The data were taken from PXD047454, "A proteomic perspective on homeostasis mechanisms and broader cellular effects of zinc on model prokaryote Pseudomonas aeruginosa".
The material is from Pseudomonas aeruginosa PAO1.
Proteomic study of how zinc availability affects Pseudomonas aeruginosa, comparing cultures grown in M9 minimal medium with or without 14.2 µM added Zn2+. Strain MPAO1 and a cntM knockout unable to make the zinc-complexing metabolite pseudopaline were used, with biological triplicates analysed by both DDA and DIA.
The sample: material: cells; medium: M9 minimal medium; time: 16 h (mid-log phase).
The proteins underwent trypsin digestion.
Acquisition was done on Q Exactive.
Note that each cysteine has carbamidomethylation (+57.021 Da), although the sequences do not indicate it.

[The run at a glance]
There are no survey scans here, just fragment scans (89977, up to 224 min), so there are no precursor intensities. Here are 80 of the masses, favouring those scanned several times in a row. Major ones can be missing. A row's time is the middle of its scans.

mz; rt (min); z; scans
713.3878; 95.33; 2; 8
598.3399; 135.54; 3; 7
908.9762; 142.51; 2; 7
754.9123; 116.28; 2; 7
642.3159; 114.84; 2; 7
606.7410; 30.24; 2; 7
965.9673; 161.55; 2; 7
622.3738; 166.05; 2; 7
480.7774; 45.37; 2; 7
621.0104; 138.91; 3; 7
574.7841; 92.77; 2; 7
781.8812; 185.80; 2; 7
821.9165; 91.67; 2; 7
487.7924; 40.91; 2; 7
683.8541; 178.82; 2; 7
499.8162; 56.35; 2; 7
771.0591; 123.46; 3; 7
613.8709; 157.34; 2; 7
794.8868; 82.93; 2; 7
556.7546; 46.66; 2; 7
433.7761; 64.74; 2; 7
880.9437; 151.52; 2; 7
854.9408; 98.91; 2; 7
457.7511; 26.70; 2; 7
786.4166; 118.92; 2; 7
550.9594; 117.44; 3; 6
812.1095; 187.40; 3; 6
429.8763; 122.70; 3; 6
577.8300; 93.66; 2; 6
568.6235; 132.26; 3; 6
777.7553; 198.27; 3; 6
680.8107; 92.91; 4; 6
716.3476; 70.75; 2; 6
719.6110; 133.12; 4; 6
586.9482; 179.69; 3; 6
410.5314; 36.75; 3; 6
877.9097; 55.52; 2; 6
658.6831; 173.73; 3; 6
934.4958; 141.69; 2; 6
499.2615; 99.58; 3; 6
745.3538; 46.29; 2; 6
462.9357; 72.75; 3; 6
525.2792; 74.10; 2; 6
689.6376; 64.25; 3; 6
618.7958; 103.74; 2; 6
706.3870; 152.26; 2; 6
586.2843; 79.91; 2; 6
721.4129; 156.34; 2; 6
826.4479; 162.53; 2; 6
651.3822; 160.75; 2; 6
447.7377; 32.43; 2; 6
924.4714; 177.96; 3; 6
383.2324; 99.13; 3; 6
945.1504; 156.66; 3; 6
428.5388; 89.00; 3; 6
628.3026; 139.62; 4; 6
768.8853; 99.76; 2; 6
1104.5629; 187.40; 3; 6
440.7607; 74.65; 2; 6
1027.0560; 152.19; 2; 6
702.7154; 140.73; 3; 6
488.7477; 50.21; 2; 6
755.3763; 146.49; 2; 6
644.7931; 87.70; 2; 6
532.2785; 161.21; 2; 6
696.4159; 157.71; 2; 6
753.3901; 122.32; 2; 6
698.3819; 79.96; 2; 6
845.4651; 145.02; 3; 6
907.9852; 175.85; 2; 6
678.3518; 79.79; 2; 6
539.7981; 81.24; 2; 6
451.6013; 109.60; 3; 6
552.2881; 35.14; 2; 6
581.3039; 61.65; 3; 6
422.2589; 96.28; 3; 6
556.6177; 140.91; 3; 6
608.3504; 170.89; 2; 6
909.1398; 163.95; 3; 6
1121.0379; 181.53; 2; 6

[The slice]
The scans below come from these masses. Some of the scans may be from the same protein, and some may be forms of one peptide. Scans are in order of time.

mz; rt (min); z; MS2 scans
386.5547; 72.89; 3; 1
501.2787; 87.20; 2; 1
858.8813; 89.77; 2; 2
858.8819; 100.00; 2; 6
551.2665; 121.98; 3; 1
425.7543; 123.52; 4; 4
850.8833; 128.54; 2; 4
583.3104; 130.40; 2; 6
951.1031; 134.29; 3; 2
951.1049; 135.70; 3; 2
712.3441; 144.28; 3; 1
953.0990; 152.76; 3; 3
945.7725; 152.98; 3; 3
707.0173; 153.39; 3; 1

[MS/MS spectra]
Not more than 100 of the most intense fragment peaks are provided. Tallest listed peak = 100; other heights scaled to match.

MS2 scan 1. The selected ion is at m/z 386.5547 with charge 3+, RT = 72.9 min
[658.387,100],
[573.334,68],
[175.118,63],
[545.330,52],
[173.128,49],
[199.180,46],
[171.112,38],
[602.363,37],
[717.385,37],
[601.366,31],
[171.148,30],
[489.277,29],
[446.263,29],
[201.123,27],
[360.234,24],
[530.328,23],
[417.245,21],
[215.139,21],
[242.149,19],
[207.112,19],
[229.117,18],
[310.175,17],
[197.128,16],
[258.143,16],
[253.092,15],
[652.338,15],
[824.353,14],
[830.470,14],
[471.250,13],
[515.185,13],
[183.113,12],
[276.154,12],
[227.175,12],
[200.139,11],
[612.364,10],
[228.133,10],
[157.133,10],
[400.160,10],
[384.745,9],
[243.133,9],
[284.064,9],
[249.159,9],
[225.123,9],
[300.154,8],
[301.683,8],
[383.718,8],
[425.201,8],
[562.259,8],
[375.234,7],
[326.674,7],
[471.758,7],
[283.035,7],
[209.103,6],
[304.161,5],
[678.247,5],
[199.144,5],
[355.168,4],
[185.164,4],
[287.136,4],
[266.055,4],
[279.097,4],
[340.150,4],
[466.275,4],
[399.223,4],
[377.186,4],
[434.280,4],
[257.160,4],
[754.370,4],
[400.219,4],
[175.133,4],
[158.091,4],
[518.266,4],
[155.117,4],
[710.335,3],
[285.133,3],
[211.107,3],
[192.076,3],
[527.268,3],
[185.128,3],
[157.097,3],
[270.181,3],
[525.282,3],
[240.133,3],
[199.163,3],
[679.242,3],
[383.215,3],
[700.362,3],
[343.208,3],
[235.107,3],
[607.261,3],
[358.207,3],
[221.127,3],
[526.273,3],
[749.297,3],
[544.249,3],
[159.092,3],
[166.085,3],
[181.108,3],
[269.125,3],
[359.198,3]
Peaks accounted for:
175.118 → y(1)
360.234 → y(3)
489.277 → y(4)
602.363 → y(5)
301.683 → y(5)^2
717.385 → y(6)
359.198 → y(6)^2
830.470 → y(7)
199.144 → b(2)
158.091 → y(1)-NH3
343.208 → y(3)-NH3
700.362 → y(6)-NH3
471.250 → y(8)-H2O^2
310.175 → b(3)-H2O
171.148 → a(2)
300.154 → internal-IEG
Peptide: VVELDIEGKR 0.99
Source protein: 3-hydroxyacyl-[acyl-carrier-protein] dehydratase FabZ (fabZ, Q9HXY7)

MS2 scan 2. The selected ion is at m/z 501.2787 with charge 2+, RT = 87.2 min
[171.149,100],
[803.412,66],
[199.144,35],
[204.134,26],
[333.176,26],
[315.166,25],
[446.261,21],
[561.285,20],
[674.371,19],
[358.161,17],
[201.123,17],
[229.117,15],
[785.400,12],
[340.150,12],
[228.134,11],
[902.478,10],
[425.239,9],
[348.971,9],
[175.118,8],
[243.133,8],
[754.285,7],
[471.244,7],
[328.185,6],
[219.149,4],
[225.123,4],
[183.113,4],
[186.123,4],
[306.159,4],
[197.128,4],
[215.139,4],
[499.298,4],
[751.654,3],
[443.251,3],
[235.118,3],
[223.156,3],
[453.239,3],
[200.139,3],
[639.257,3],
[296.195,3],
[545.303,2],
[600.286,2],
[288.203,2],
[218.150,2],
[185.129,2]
Relative to scan 1, the neutral mass is about 156.10 Da lighter. The peaks in common include scan 1's b(2). Moved by the same mass: that scan's y(3) to 204.134 (y(2) here), y(4) to 333.176 (y(3) here), y(5) to 446.261 (y(4) here), y(6) to 561.285 (y(5) here), y(7) to 674.371 (y(6) here).
Peaks accounted for:
204.134 → y(2)
333.176 → y(3)
446.261 → y(4)
561.285 → y(5)
674.371 → y(6)
803.412 → y(7)
902.478 → y(8)
199.144 → b(2)
328.185 → b(3)
186.123 → y(2)-H2O
315.166 → y(3)-H2O
785.400 → y(7)-H2O
171.149 → a(2)
201.123 → internal-VE-CO
215.139 → internal-EL-CO
225.123 → internal-EL-H2O
229.117 → internal-VE
243.133 → internal-EL
340.150 → internal-ELD-H2O
358.161 → internal-ELD
471.244 → internal-ELDI
Peptide: VVELDIEGK 0.99
Source protein: 3-hydroxyacyl-[acyl-carrier-protein] dehydratase FabZ (fabZ, Q9HXY7)

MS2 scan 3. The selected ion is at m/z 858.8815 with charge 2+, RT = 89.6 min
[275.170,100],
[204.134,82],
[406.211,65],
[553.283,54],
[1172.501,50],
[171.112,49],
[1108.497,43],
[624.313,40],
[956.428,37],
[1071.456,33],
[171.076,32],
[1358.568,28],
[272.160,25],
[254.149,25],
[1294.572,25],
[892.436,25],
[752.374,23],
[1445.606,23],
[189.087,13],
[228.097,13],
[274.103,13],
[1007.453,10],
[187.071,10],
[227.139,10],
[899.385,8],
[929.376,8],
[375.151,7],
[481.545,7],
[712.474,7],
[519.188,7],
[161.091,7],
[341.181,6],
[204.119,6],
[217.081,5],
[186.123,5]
Peaks accounted for:
204.134 → y(2)
275.170 → y(3)
406.211 → y(4)
553.283 → y(5)
624.313 → y(6)
752.374 → y(7)
956.428 → y(9)
1071.456 → y(10)
1172.501 → y(11)
1358.568 → y(13)
1445.606 → y(14)
171.112 → b(2)
272.160 → b(3)
186.123 → y(2)-H2O
892.436 → y(9)-CH4SO
1007.453 → y(10)-CH4SO
1294.572 → y(13)-CH4SO
254.149 → b(3)-H2O
341.181 → b(4)-H2O
161.091 → internal-TS-CO
171.076 → internal-TS-H2O
187.071 → internal-GE
189.087 → internal-TS
217.081 → internal-TD
274.103 → internal-SGE
375.151 → internal-TSGE
Peptide: GITSGETDGM[Oxidation]QAFMAGK 0.99
Source protein: SCP2 domain-containing protein (PA1830, Q9I2R5)

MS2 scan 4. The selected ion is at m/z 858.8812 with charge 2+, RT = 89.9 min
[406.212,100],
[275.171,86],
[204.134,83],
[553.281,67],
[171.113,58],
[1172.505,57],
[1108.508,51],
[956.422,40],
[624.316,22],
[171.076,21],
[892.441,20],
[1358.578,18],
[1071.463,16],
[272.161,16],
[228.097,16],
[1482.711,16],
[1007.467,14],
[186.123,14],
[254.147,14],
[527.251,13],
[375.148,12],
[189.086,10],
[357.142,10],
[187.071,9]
The same precursor as scan 3 and at about the same time. Shared peaks include scan 3's y(3), y(4), y(5), y(6), y(9), y(10), y(11) and y(13).
Peaks accounted for:
204.134 → y(2)
275.171 → y(3)
406.212 → y(4)
553.281 → y(5)
624.316 → y(6)
956.422 → y(9)
1071.463 → y(10)
1172.505 → y(11)
1358.578 → y(13)
171.113 → b(2)
272.161 → b(3)
186.123 → y(2)-H2O
1007.467 → y(10)-CH4SO
1108.508 → y(11)-CH4SO
254.147 → b(3)-H2O
527.251 → b(6)-H2O
171.076 → internal-TS-H2O
187.071 → internal-GE
189.086 → internal-TS
375.148 → internal-TSGE
Peptide: GITSGETDGM[Oxidation]QAFMAGK 0.99
Source protein: SCP2 domain-containing protein (PA1830, Q9I2R5)

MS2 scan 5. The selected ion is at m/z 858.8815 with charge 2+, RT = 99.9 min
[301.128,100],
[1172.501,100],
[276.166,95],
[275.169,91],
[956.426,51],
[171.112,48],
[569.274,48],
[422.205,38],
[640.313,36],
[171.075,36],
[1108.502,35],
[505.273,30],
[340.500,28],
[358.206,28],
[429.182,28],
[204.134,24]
The same precursor as scan 3, but 10 min later. A modification may sit on another residue here, which would move the fragments between the two sites. Recurring here: scan 3's b(2), y(2), y(3), y(9) and y(11).
Peaks accounted for:
204.134 → y(2)
275.169 → y(3)
422.205 → y(4)
569.274 → y(5)
640.313 → y(6)
956.426 → y(9)
1172.501 → y(11)
171.112 → b(2)
358.206 → y(4)-CH4SO
505.273 → y(5)-CH4SO
1108.502 → y(11)-CH4SO
Peptide: GITSGETDGMQAFM[Oxidation]AGK 0.99
Source protein: SCP2 domain-containing protein (PA1830, Q9I2R5)

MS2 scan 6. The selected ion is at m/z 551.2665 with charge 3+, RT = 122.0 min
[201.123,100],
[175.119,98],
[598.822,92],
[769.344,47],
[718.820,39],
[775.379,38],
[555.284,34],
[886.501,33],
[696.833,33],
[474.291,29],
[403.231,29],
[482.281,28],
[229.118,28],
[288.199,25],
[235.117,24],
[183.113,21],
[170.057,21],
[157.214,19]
Peaks accounted for: no assignments
Peptide: not identified

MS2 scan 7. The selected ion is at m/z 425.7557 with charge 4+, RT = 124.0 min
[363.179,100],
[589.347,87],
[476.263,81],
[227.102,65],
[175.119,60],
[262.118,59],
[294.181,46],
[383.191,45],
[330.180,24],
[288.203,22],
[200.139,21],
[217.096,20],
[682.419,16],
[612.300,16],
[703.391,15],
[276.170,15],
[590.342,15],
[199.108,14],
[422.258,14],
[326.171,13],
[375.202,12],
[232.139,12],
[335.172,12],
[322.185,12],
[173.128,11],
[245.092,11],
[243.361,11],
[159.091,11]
Peaks accounted for: no assignments
Peptide: no peptide assigned

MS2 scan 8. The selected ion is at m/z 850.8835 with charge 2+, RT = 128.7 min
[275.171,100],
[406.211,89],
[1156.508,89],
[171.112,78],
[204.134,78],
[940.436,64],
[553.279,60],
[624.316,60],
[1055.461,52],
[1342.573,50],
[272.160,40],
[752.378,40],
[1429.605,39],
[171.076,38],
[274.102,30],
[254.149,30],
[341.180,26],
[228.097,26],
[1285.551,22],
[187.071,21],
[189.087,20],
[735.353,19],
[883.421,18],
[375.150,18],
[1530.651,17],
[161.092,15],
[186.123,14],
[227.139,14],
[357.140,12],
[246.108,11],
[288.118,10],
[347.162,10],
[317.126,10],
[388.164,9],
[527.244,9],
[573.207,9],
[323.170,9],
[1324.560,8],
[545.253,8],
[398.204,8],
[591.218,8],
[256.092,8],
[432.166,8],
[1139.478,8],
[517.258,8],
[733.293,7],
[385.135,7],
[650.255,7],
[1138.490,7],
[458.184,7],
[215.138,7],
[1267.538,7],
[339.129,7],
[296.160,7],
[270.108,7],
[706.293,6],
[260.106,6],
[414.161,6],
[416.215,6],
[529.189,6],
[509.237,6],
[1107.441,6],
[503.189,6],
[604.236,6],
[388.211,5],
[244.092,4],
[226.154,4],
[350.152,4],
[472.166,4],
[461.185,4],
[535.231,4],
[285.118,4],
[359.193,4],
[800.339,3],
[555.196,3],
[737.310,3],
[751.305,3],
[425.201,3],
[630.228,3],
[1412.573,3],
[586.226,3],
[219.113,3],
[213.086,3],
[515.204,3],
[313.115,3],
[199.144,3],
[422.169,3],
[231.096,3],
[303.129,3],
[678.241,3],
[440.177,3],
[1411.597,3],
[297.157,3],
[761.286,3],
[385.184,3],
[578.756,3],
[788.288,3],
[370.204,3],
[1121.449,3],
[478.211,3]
Relative to scan 4, the neutral mass is about 16.00 Da lighter. Shared peaks include that scan's b(2), b(3), y(2), y(3), y(4), y(5) and y(6). Moved by the same mass: that scan's y(9) to 940.436, y(10) to 1055.461, y(11) to 1156.508, y(13) to 1342.573.
Peaks accounted for:
204.134 → y(2)
275.171 → y(3)
406.211 → y(4)
553.279 → y(5)
624.316 → y(6)
752.378 → y(7)
883.421 → y(8)
940.436 → y(9)
1055.461 → y(10)
1156.508 → y(11)
578.756 → y(11)^2
1285.551 → y(12)
1342.573 → y(13)
1429.605 → y(14)
1530.651 → y(15)
171.112 → b(2)
272.160 → b(3)
359.193 → b(4)
416.215 → b(5)
545.253 → b(6)
186.123 → y(2)-H2O
735.353 → y(7)-NH3
1138.490 → y(11)-H2O
1139.478 → y(11)-NH3
1267.538 → y(12)-H2O
1324.560 → y(13)-H2O
1411.597 → y(14)-H2O
1412.573 → y(14)-NH3
254.149 → b(3)-H2O
341.180 → b(4)-H2O
398.204 → b(5)-H2O
527.244 → b(6)-H2O
800.339 → b(9)-H2O
517.258 → a(6)
161.092 → internal-TS-CO
171.076 → internal-TS-H2O
187.071 → internal-GE
189.087 → internal-TS
213.086 → internal-ET-H2O
215.138 → internal-IT
219.113 → internal-AF
228.097 → internal-TSG-H2O
231.096 → internal-ET
246.108 → internal-TSG
256.092 → internal-SGE-H2O
260.106 → internal-MQ
270.108 → internal-GET-H2O
274.102 → internal-SGE
288.118 → internal-GET
317.126 → internal-GMQ
350.152 → internal-AFM
375.150 → internal-TSGE
388.164 → internal-GMQA
478.211 → internal-MQAF
Peptide: GITSGETDGMQAFMAGK 0.99
Source protein: SCP2 domain-containing protein (PA1830, Q9I2R5)

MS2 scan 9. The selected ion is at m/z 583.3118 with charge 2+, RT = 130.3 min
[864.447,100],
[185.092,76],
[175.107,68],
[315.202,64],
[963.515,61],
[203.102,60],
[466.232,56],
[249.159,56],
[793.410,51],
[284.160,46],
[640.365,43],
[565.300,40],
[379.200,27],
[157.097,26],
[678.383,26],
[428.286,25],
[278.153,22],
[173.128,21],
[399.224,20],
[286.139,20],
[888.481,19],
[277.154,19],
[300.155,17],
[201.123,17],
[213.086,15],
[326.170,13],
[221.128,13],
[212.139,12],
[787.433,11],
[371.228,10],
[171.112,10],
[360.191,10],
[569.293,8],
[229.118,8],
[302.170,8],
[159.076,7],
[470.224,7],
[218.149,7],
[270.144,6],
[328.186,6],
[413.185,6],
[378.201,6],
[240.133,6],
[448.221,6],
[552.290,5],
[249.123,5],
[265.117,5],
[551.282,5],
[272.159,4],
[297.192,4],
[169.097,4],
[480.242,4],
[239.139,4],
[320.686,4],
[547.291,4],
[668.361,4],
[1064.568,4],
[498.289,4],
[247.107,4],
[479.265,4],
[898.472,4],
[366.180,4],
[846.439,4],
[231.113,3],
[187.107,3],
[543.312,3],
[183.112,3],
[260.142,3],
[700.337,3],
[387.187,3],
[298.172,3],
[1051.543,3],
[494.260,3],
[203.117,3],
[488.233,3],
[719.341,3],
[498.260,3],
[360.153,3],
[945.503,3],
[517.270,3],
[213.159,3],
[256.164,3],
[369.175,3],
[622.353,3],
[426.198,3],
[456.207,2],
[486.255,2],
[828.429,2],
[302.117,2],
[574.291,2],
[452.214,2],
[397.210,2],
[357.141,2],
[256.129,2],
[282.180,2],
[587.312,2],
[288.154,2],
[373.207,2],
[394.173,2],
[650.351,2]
Peaks accounted for:
278.153 → y(2)
379.200 → y(3)
466.232 → y(4)
565.300 → y(5)
678.383 → y(6)
793.410 → y(7)
397.210 → y(7)^2
864.447 → y(8)
963.515 → y(9)
1064.568 → y(10)
203.102 → b(2)
302.170 → b(3)
373.207 → b(4)
488.233 → b(5)
260.142 → y(2)-H2O
448.221 → y(4)-H2O
547.291 → y(5)-H2O
846.439 → y(8)-H2O
945.503 → y(9)-H2O
185.092 → b(2)-H2O
284.160 → b(3)-H2O
470.224 → b(5)-H2O
175.107 → a(2)
169.097 → internal-VS-H2O
171.112 → internal-VA
173.128 → internal-TV-CO
183.112 → internal-TV-H2O
187.107 → internal-VS
201.123 → internal-TV
213.159 → internal-IV
229.118 → internal-DI
270.144 → internal-VST-H2O
272.159 → internal-TVA
286.139 → internal-VAD
288.154 → internal-VST
300.155 → internal-ADI
328.186 → internal-DIV
387.187 → internal-TVAD
399.224 → internal-VADI
Peptide: TTVADIVSTMK 0.99
Source protein: SCP2 domain-containing protein (PA1830, Q9I2R5)

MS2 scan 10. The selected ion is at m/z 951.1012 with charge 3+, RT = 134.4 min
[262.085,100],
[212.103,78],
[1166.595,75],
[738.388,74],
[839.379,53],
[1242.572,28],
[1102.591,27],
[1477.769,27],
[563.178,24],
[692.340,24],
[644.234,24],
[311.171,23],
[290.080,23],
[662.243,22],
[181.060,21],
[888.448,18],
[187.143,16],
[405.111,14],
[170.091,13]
Peaks accounted for:
692.340 → y(6)
839.379 → y(7)
1166.595 → y(10)
563.178 → b(5)
662.243 → b(6)
1102.591 → y(10)-CH4SO
644.234 → b(6)-H2O
311.171 → internal-PNV
Peptide: DGTCEVVQGDAENPNVTLIM[Oxidation]DSETLK 0.60
Source protein: SCP2 domain-containing protein (PA1830, Q9I2R5), if the peptide is right

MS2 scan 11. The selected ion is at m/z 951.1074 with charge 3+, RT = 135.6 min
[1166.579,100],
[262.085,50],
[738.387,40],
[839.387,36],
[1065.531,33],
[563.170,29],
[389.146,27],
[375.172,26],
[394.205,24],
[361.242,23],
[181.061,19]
Peaks accounted for:
361.242 → y(3)
839.387 → y(7)
1065.531 → y(9)
1166.579 → y(10)
563.170 → b(5)
262.085 → internal-TC
389.146 → internal-CEV
Peptide: DGTCEVVQGDAENPNVTLIM[Oxidation]DSETLK 0.60
Source protein: SCP2 domain-containing protein (PA1830, Q9I2R5), if the peptide is right

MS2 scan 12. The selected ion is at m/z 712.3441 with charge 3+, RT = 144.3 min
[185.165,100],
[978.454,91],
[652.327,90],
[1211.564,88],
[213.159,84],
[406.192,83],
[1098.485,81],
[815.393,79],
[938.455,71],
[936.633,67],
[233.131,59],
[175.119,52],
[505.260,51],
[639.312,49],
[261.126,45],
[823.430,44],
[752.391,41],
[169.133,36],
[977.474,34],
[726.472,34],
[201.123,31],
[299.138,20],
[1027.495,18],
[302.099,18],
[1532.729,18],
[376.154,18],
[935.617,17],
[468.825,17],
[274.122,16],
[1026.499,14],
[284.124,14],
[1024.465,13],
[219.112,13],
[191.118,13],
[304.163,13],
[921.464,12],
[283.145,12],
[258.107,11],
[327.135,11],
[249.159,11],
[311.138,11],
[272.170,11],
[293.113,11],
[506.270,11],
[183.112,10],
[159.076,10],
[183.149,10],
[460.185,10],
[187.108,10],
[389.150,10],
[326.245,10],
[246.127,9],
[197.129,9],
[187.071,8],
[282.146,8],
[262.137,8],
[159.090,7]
Peaks accounted for:
262.137 → y(2)
406.192 → y(4)
505.260 → y(5)
652.327 → y(6)
815.393 → y(7)
978.454 → y(8)
1532.729 → y(14)
261.126 → b(2)
376.154 → b(3)
197.129 → b(2)-CH4SO
1026.499 → b(10)-H2O
233.131 → a(2)
284.124 → internal-PAD
304.163 → internal-FVG
1027.495 → b(10)-H2O isotope
Peptide: M[Oxidation]LDVKPADGTLYYFVGSDK 0.90
Source protein: 3-hydroxyacyl-[acyl-carrier-protein] dehydratase FabZ (fabZ, Q9HXY7)

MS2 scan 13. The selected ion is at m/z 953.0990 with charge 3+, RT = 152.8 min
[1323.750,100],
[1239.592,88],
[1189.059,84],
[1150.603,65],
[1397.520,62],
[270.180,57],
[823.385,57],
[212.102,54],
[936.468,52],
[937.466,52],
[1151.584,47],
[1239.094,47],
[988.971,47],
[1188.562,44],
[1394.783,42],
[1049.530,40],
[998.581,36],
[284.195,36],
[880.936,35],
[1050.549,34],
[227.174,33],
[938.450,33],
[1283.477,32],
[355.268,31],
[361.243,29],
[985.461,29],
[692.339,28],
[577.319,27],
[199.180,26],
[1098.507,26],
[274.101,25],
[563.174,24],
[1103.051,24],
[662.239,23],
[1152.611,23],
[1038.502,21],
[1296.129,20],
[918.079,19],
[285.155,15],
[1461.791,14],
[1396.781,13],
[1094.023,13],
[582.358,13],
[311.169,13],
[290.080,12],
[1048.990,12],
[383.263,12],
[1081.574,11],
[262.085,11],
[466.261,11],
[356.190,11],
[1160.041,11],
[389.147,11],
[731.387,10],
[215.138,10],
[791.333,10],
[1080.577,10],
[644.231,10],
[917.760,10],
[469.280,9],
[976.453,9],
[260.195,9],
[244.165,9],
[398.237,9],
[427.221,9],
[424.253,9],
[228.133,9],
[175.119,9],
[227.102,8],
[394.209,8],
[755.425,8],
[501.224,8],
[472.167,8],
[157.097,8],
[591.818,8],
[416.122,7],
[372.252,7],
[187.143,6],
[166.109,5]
Peaks accounted for:
260.195 → y(2)
361.243 → y(3)
577.319 → y(5)
692.339 → y(6)
823.385 → y(7)
936.468 → y(8)
1150.603 → y(10)
1048.990 → y(19)^2
1098.507 → y(20)^2
274.101 → b(3)
563.174 → b(5)
662.239 → b(6)
1283.477 → b(12)
1397.520 → b(13)
976.453 → y(18)-NH3^2
416.122 → b(4)-H2O
644.231 → b(6)-H2O
285.155 → internal-VQG
311.169 → internal-PNV
389.147 → internal-CEV
937.466 → y(8) isotope
Peptide: DGTCEVVQGDAENPNVTLIMDSETLK and a sodium ion in place of a proton (+21.982 Da), position not fixed by the fragments 0.90
Source protein: SCP2 domain-containing protein (PA1830, Q9I2R5)

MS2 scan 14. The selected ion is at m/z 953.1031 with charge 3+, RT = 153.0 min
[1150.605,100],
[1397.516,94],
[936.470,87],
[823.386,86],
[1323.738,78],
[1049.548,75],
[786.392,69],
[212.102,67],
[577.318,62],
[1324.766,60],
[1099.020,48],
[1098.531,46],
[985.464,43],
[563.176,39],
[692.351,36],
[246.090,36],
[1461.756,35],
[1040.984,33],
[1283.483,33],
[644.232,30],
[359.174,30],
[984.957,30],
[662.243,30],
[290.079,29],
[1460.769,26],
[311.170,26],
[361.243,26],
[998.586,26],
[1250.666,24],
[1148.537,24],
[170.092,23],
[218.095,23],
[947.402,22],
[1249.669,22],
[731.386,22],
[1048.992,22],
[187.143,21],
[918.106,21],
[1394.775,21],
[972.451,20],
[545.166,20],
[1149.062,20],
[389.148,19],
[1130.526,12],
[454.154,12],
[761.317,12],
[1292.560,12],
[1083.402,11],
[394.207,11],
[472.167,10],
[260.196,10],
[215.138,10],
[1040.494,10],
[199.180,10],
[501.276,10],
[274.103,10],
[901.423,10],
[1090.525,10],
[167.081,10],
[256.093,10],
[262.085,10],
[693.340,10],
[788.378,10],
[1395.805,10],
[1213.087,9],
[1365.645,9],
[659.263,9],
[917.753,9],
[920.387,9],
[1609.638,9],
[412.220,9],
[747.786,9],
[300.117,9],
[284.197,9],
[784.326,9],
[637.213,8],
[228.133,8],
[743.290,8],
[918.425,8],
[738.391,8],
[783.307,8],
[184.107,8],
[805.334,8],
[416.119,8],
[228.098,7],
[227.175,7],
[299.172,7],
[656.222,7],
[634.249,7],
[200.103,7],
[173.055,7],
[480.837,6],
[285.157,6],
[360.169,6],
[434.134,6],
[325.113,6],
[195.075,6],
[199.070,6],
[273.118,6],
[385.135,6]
Same precursor as scan 13 and at about the same time. The peaks in common include that scan's y(3), y(5), y(6), y(7), y(8), y(10), y(19)^2 and y(20)^2.
Peaks accounted for:
260.196 → y(2)
361.243 → y(3)
577.318 → y(5)
692.351 → y(6)
823.386 → y(7)
936.470 → y(8)
1049.548 → y(9)
1150.605 → y(10)
1249.669 → y(11)
1460.769 → y(13)
984.957 → y(18)^2
1048.992 → y(19)^2
1098.531 → y(20)^2
173.055 → b(2)
274.103 → b(3)
434.134 → b(4)
563.176 → b(5)
662.243 → b(6)
761.317 → b(7)
1083.402 → b(10)
1283.483 → b(12)
1397.516 → b(13)
256.093 → b(3)-H2O
416.119 → b(4)-H2O
545.166 → b(5)-H2O
644.232 → b(6)-H2O
634.249 → a(6)
184.107 → internal-NP-CO
187.143 → internal-TL-CO
199.180 → internal-LI-CO
212.102 → internal-NP
215.138 → internal-TL
227.175 → internal-LI
228.133 → internal-VQ
262.085 → internal-TC
285.157 → internal-VQG
290.079 → internal-CE
311.170 → internal-PNV
389.148 → internal-CEV
412.220 → internal-PNVT
985.464 → y(18)^2 isotope
1250.666 → y(11) isotope
Peptide: DGTCEVVQGDAENPNVTLIMDSETLK, carrying a sodium ion in place of a proton (+21.982 Da) at an undetermined site 0.90
Source protein: SCP2 domain-containing protein (PA1830, Q9I2R5)

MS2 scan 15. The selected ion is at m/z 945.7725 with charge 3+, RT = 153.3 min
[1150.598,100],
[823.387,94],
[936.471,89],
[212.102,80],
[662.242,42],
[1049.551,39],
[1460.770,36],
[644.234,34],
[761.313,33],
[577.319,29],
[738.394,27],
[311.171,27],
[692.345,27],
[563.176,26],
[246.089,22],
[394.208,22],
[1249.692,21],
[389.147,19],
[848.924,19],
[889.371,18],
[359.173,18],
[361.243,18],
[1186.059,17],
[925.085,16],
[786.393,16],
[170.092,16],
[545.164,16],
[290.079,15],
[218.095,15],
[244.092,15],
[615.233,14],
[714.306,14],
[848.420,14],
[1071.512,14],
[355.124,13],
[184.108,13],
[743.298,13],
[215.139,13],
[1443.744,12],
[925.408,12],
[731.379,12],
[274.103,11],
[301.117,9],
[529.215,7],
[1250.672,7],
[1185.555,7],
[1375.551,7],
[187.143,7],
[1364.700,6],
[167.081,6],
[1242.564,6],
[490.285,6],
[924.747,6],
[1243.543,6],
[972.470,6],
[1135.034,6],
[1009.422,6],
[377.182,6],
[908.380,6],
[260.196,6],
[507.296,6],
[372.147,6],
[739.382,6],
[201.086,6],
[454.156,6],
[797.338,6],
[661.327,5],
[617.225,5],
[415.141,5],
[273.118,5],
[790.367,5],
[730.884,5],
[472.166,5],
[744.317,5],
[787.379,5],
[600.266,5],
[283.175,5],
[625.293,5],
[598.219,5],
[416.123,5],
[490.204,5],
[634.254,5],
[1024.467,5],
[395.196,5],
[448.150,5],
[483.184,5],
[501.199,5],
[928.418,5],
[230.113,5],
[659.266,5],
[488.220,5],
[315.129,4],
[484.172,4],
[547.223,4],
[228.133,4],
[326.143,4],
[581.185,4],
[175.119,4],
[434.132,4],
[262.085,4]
Compared with scan 13, this peptide measures about 21.98 Da lighter. Recurring here: scan 13's b(6), y(2), y(3), y(5), y(6), y(7), y(8) and y(10). Shifted by that mass: scan 13's b(13) to 1375.551.
Peaks accounted for:
260.196 → y(2)
361.243 → y(3)
490.285 → y(4)
577.319 → y(5)
692.345 → y(6)
823.387 → y(7)
936.471 → y(8)
1049.551 → y(9)
1150.598 → y(10)
1460.770 → y(13)
730.884 → y(13)^2
274.103 → b(3)
434.132 → b(4)
563.176 → b(5)
662.242 → b(6)
761.313 → b(7)
889.371 → b(8)
1375.551 → b(13)
1443.744 → y(13)-NH3
416.123 → b(4)-H2O
545.164 → b(5)-H2O
644.234 → b(6)-H2O
743.298 → b(7)-H2O
634.254 → a(6)
184.108 → internal-NP-CO
187.143 → internal-TL-CO
201.086 → internal-AE
212.102 → internal-NP
215.139 → internal-TL
228.133 → internal-VQ
244.092 → internal-EN
262.085 → internal-TC
290.079 → internal-CE
311.171 → internal-PNV
315.129 → internal-AEN
326.143 → internal-NPN
389.147 → internal-CEV
448.150 → internal-GTCE
488.220 → internal-CEVV
Peptide: DGTCEVVQGDAENPNVTLIMDSETLK 0.99
Source protein: SCP2 domain-containing protein (PA1830, Q9I2R5)

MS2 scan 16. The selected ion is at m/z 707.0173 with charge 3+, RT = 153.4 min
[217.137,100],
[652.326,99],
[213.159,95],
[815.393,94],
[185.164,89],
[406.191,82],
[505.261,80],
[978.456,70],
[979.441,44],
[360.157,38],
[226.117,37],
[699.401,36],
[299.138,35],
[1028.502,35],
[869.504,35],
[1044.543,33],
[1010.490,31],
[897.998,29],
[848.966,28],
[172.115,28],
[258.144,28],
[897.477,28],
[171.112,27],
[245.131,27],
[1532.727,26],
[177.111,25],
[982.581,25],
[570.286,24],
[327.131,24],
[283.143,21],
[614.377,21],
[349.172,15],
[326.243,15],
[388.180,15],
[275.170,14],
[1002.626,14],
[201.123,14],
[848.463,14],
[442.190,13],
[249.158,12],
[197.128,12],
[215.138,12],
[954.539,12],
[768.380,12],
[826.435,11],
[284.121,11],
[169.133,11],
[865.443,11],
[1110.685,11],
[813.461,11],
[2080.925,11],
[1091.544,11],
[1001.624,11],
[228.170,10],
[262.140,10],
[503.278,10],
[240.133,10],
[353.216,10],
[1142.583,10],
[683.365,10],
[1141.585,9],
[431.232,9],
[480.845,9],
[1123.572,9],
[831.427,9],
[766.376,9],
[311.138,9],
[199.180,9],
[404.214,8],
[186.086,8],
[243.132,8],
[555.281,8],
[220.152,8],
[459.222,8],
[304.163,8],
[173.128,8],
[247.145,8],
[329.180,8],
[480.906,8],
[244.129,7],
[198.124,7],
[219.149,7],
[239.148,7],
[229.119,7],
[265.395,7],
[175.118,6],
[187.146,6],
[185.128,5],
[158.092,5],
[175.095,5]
Compared with scan 12, the neutral mass is about 15.98 Da lighter. Shared peaks include that scan's y(2), y(4), y(5), y(6), y(7), y(8) and y(14).
Peaks accounted for:
262.140 → y(2)
349.172 → y(3)
406.191 → y(4)
505.261 → y(5)
652.326 → y(6)
815.393 → y(7)
978.456 → y(8)
1091.544 → y(9)
1532.727 → y(14)
245.131 → b(2)
360.157 → b(3)
459.222 → b(4)
1028.502 → b(10)
1141.585 → b(11)
244.129 → y(2)-H2O
388.180 → y(4)-H2O
570.286 → b(5)-NH3
1010.490 → b(10)-H2O
1123.572 → b(11)-H2O
217.137 → a(2)
431.232 → a(4)
197.128 → internal-TL-H2O
201.123 → internal-LD-CO
215.138 → internal-TL
219.149 → internal-FV-CO
228.170 → internal-VK
229.119 → internal-LD
247.145 → internal-FV
283.143 → internal-YF-CO
284.121 → internal-PAD
299.138 → internal-YY-CO
304.163 → internal-FVG
311.138 → internal-YF
327.131 → internal-YY
442.190 → internal-PADGT
1142.583 → b(11) isotope
Peptide: MLDVKPADGTLYYFVGSDK 0.99
Source protein: 3-hydroxyacyl-[acyl-carrier-protein] dehydratase FabZ (fabZ, Q9HXY7)

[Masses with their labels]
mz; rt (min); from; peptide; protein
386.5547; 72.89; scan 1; VVELDIEGKR; fabZ
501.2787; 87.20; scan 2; VVELDIEGK; fabZ
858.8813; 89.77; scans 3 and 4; GITSGETDGM[Oxidation]QAFMAGK; SCP2 domain-containing protein (Q9I2R5)
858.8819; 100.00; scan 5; GITSGETDGMQAFM[Oxidation]AGK; SCP2 domain-containing protein (Q9I2R5)
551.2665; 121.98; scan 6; unlabelled; -
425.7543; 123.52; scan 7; unlabelled; -
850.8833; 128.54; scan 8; GITSGETDGMQAFMAGK; SCP2 domain-containing protein (Q9I2R5)
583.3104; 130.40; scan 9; TTVADIVSTMK; SCP2 domain-containing protein (Q9I2R5)
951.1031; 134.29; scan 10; DGTCEVVQGDAENPNVTLIM[Oxidation]DSETLK (uncertain); SCP2 domain-containing protein (Q9I2R5), if the peptide is right
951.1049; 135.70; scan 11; DGTCEVVQGDAENPNVTLIM[Oxidation]DSETLK (uncertain); SCP2 domain-containing protein (Q9I2R5), if the peptide is right
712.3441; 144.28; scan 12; M[Oxidation]LDVKPADGTLYYFVGSDK; fabZ
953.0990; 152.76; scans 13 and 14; DGTCEVVQGDAENPNVTLIMDSETLK and a sodium ion in place of a proton (+21.982 Da), position not fixed by the fragments; SCP2 domain-containing protein (Q9I2R5)
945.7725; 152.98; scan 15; DGTCEVVQGDAENPNVTLIMDSETLK; SCP2 domain-containing protein (Q9I2R5)
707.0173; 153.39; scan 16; MLDVKPADGTLYYFVGSDK; fabZ

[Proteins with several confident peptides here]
- Scans 1, 2, 12 and 16: 3 peptides of 3-hydroxyacyl-[acyl-carrier-protein] dehydratase FabZ (fabZ, Q9HXY7). These scans cover residues 23-32 and 76-94 of its 146 residues.
- Scans 3, 4, 5, 8, 9, 13, 14 and 15: 3 peptides of SCP2 domain-containing protein (PA1830, Q9I2R5). These scans cover residues 2-12 and 43-85 of its 104 residues. Scans 10 and 11 may belong here too.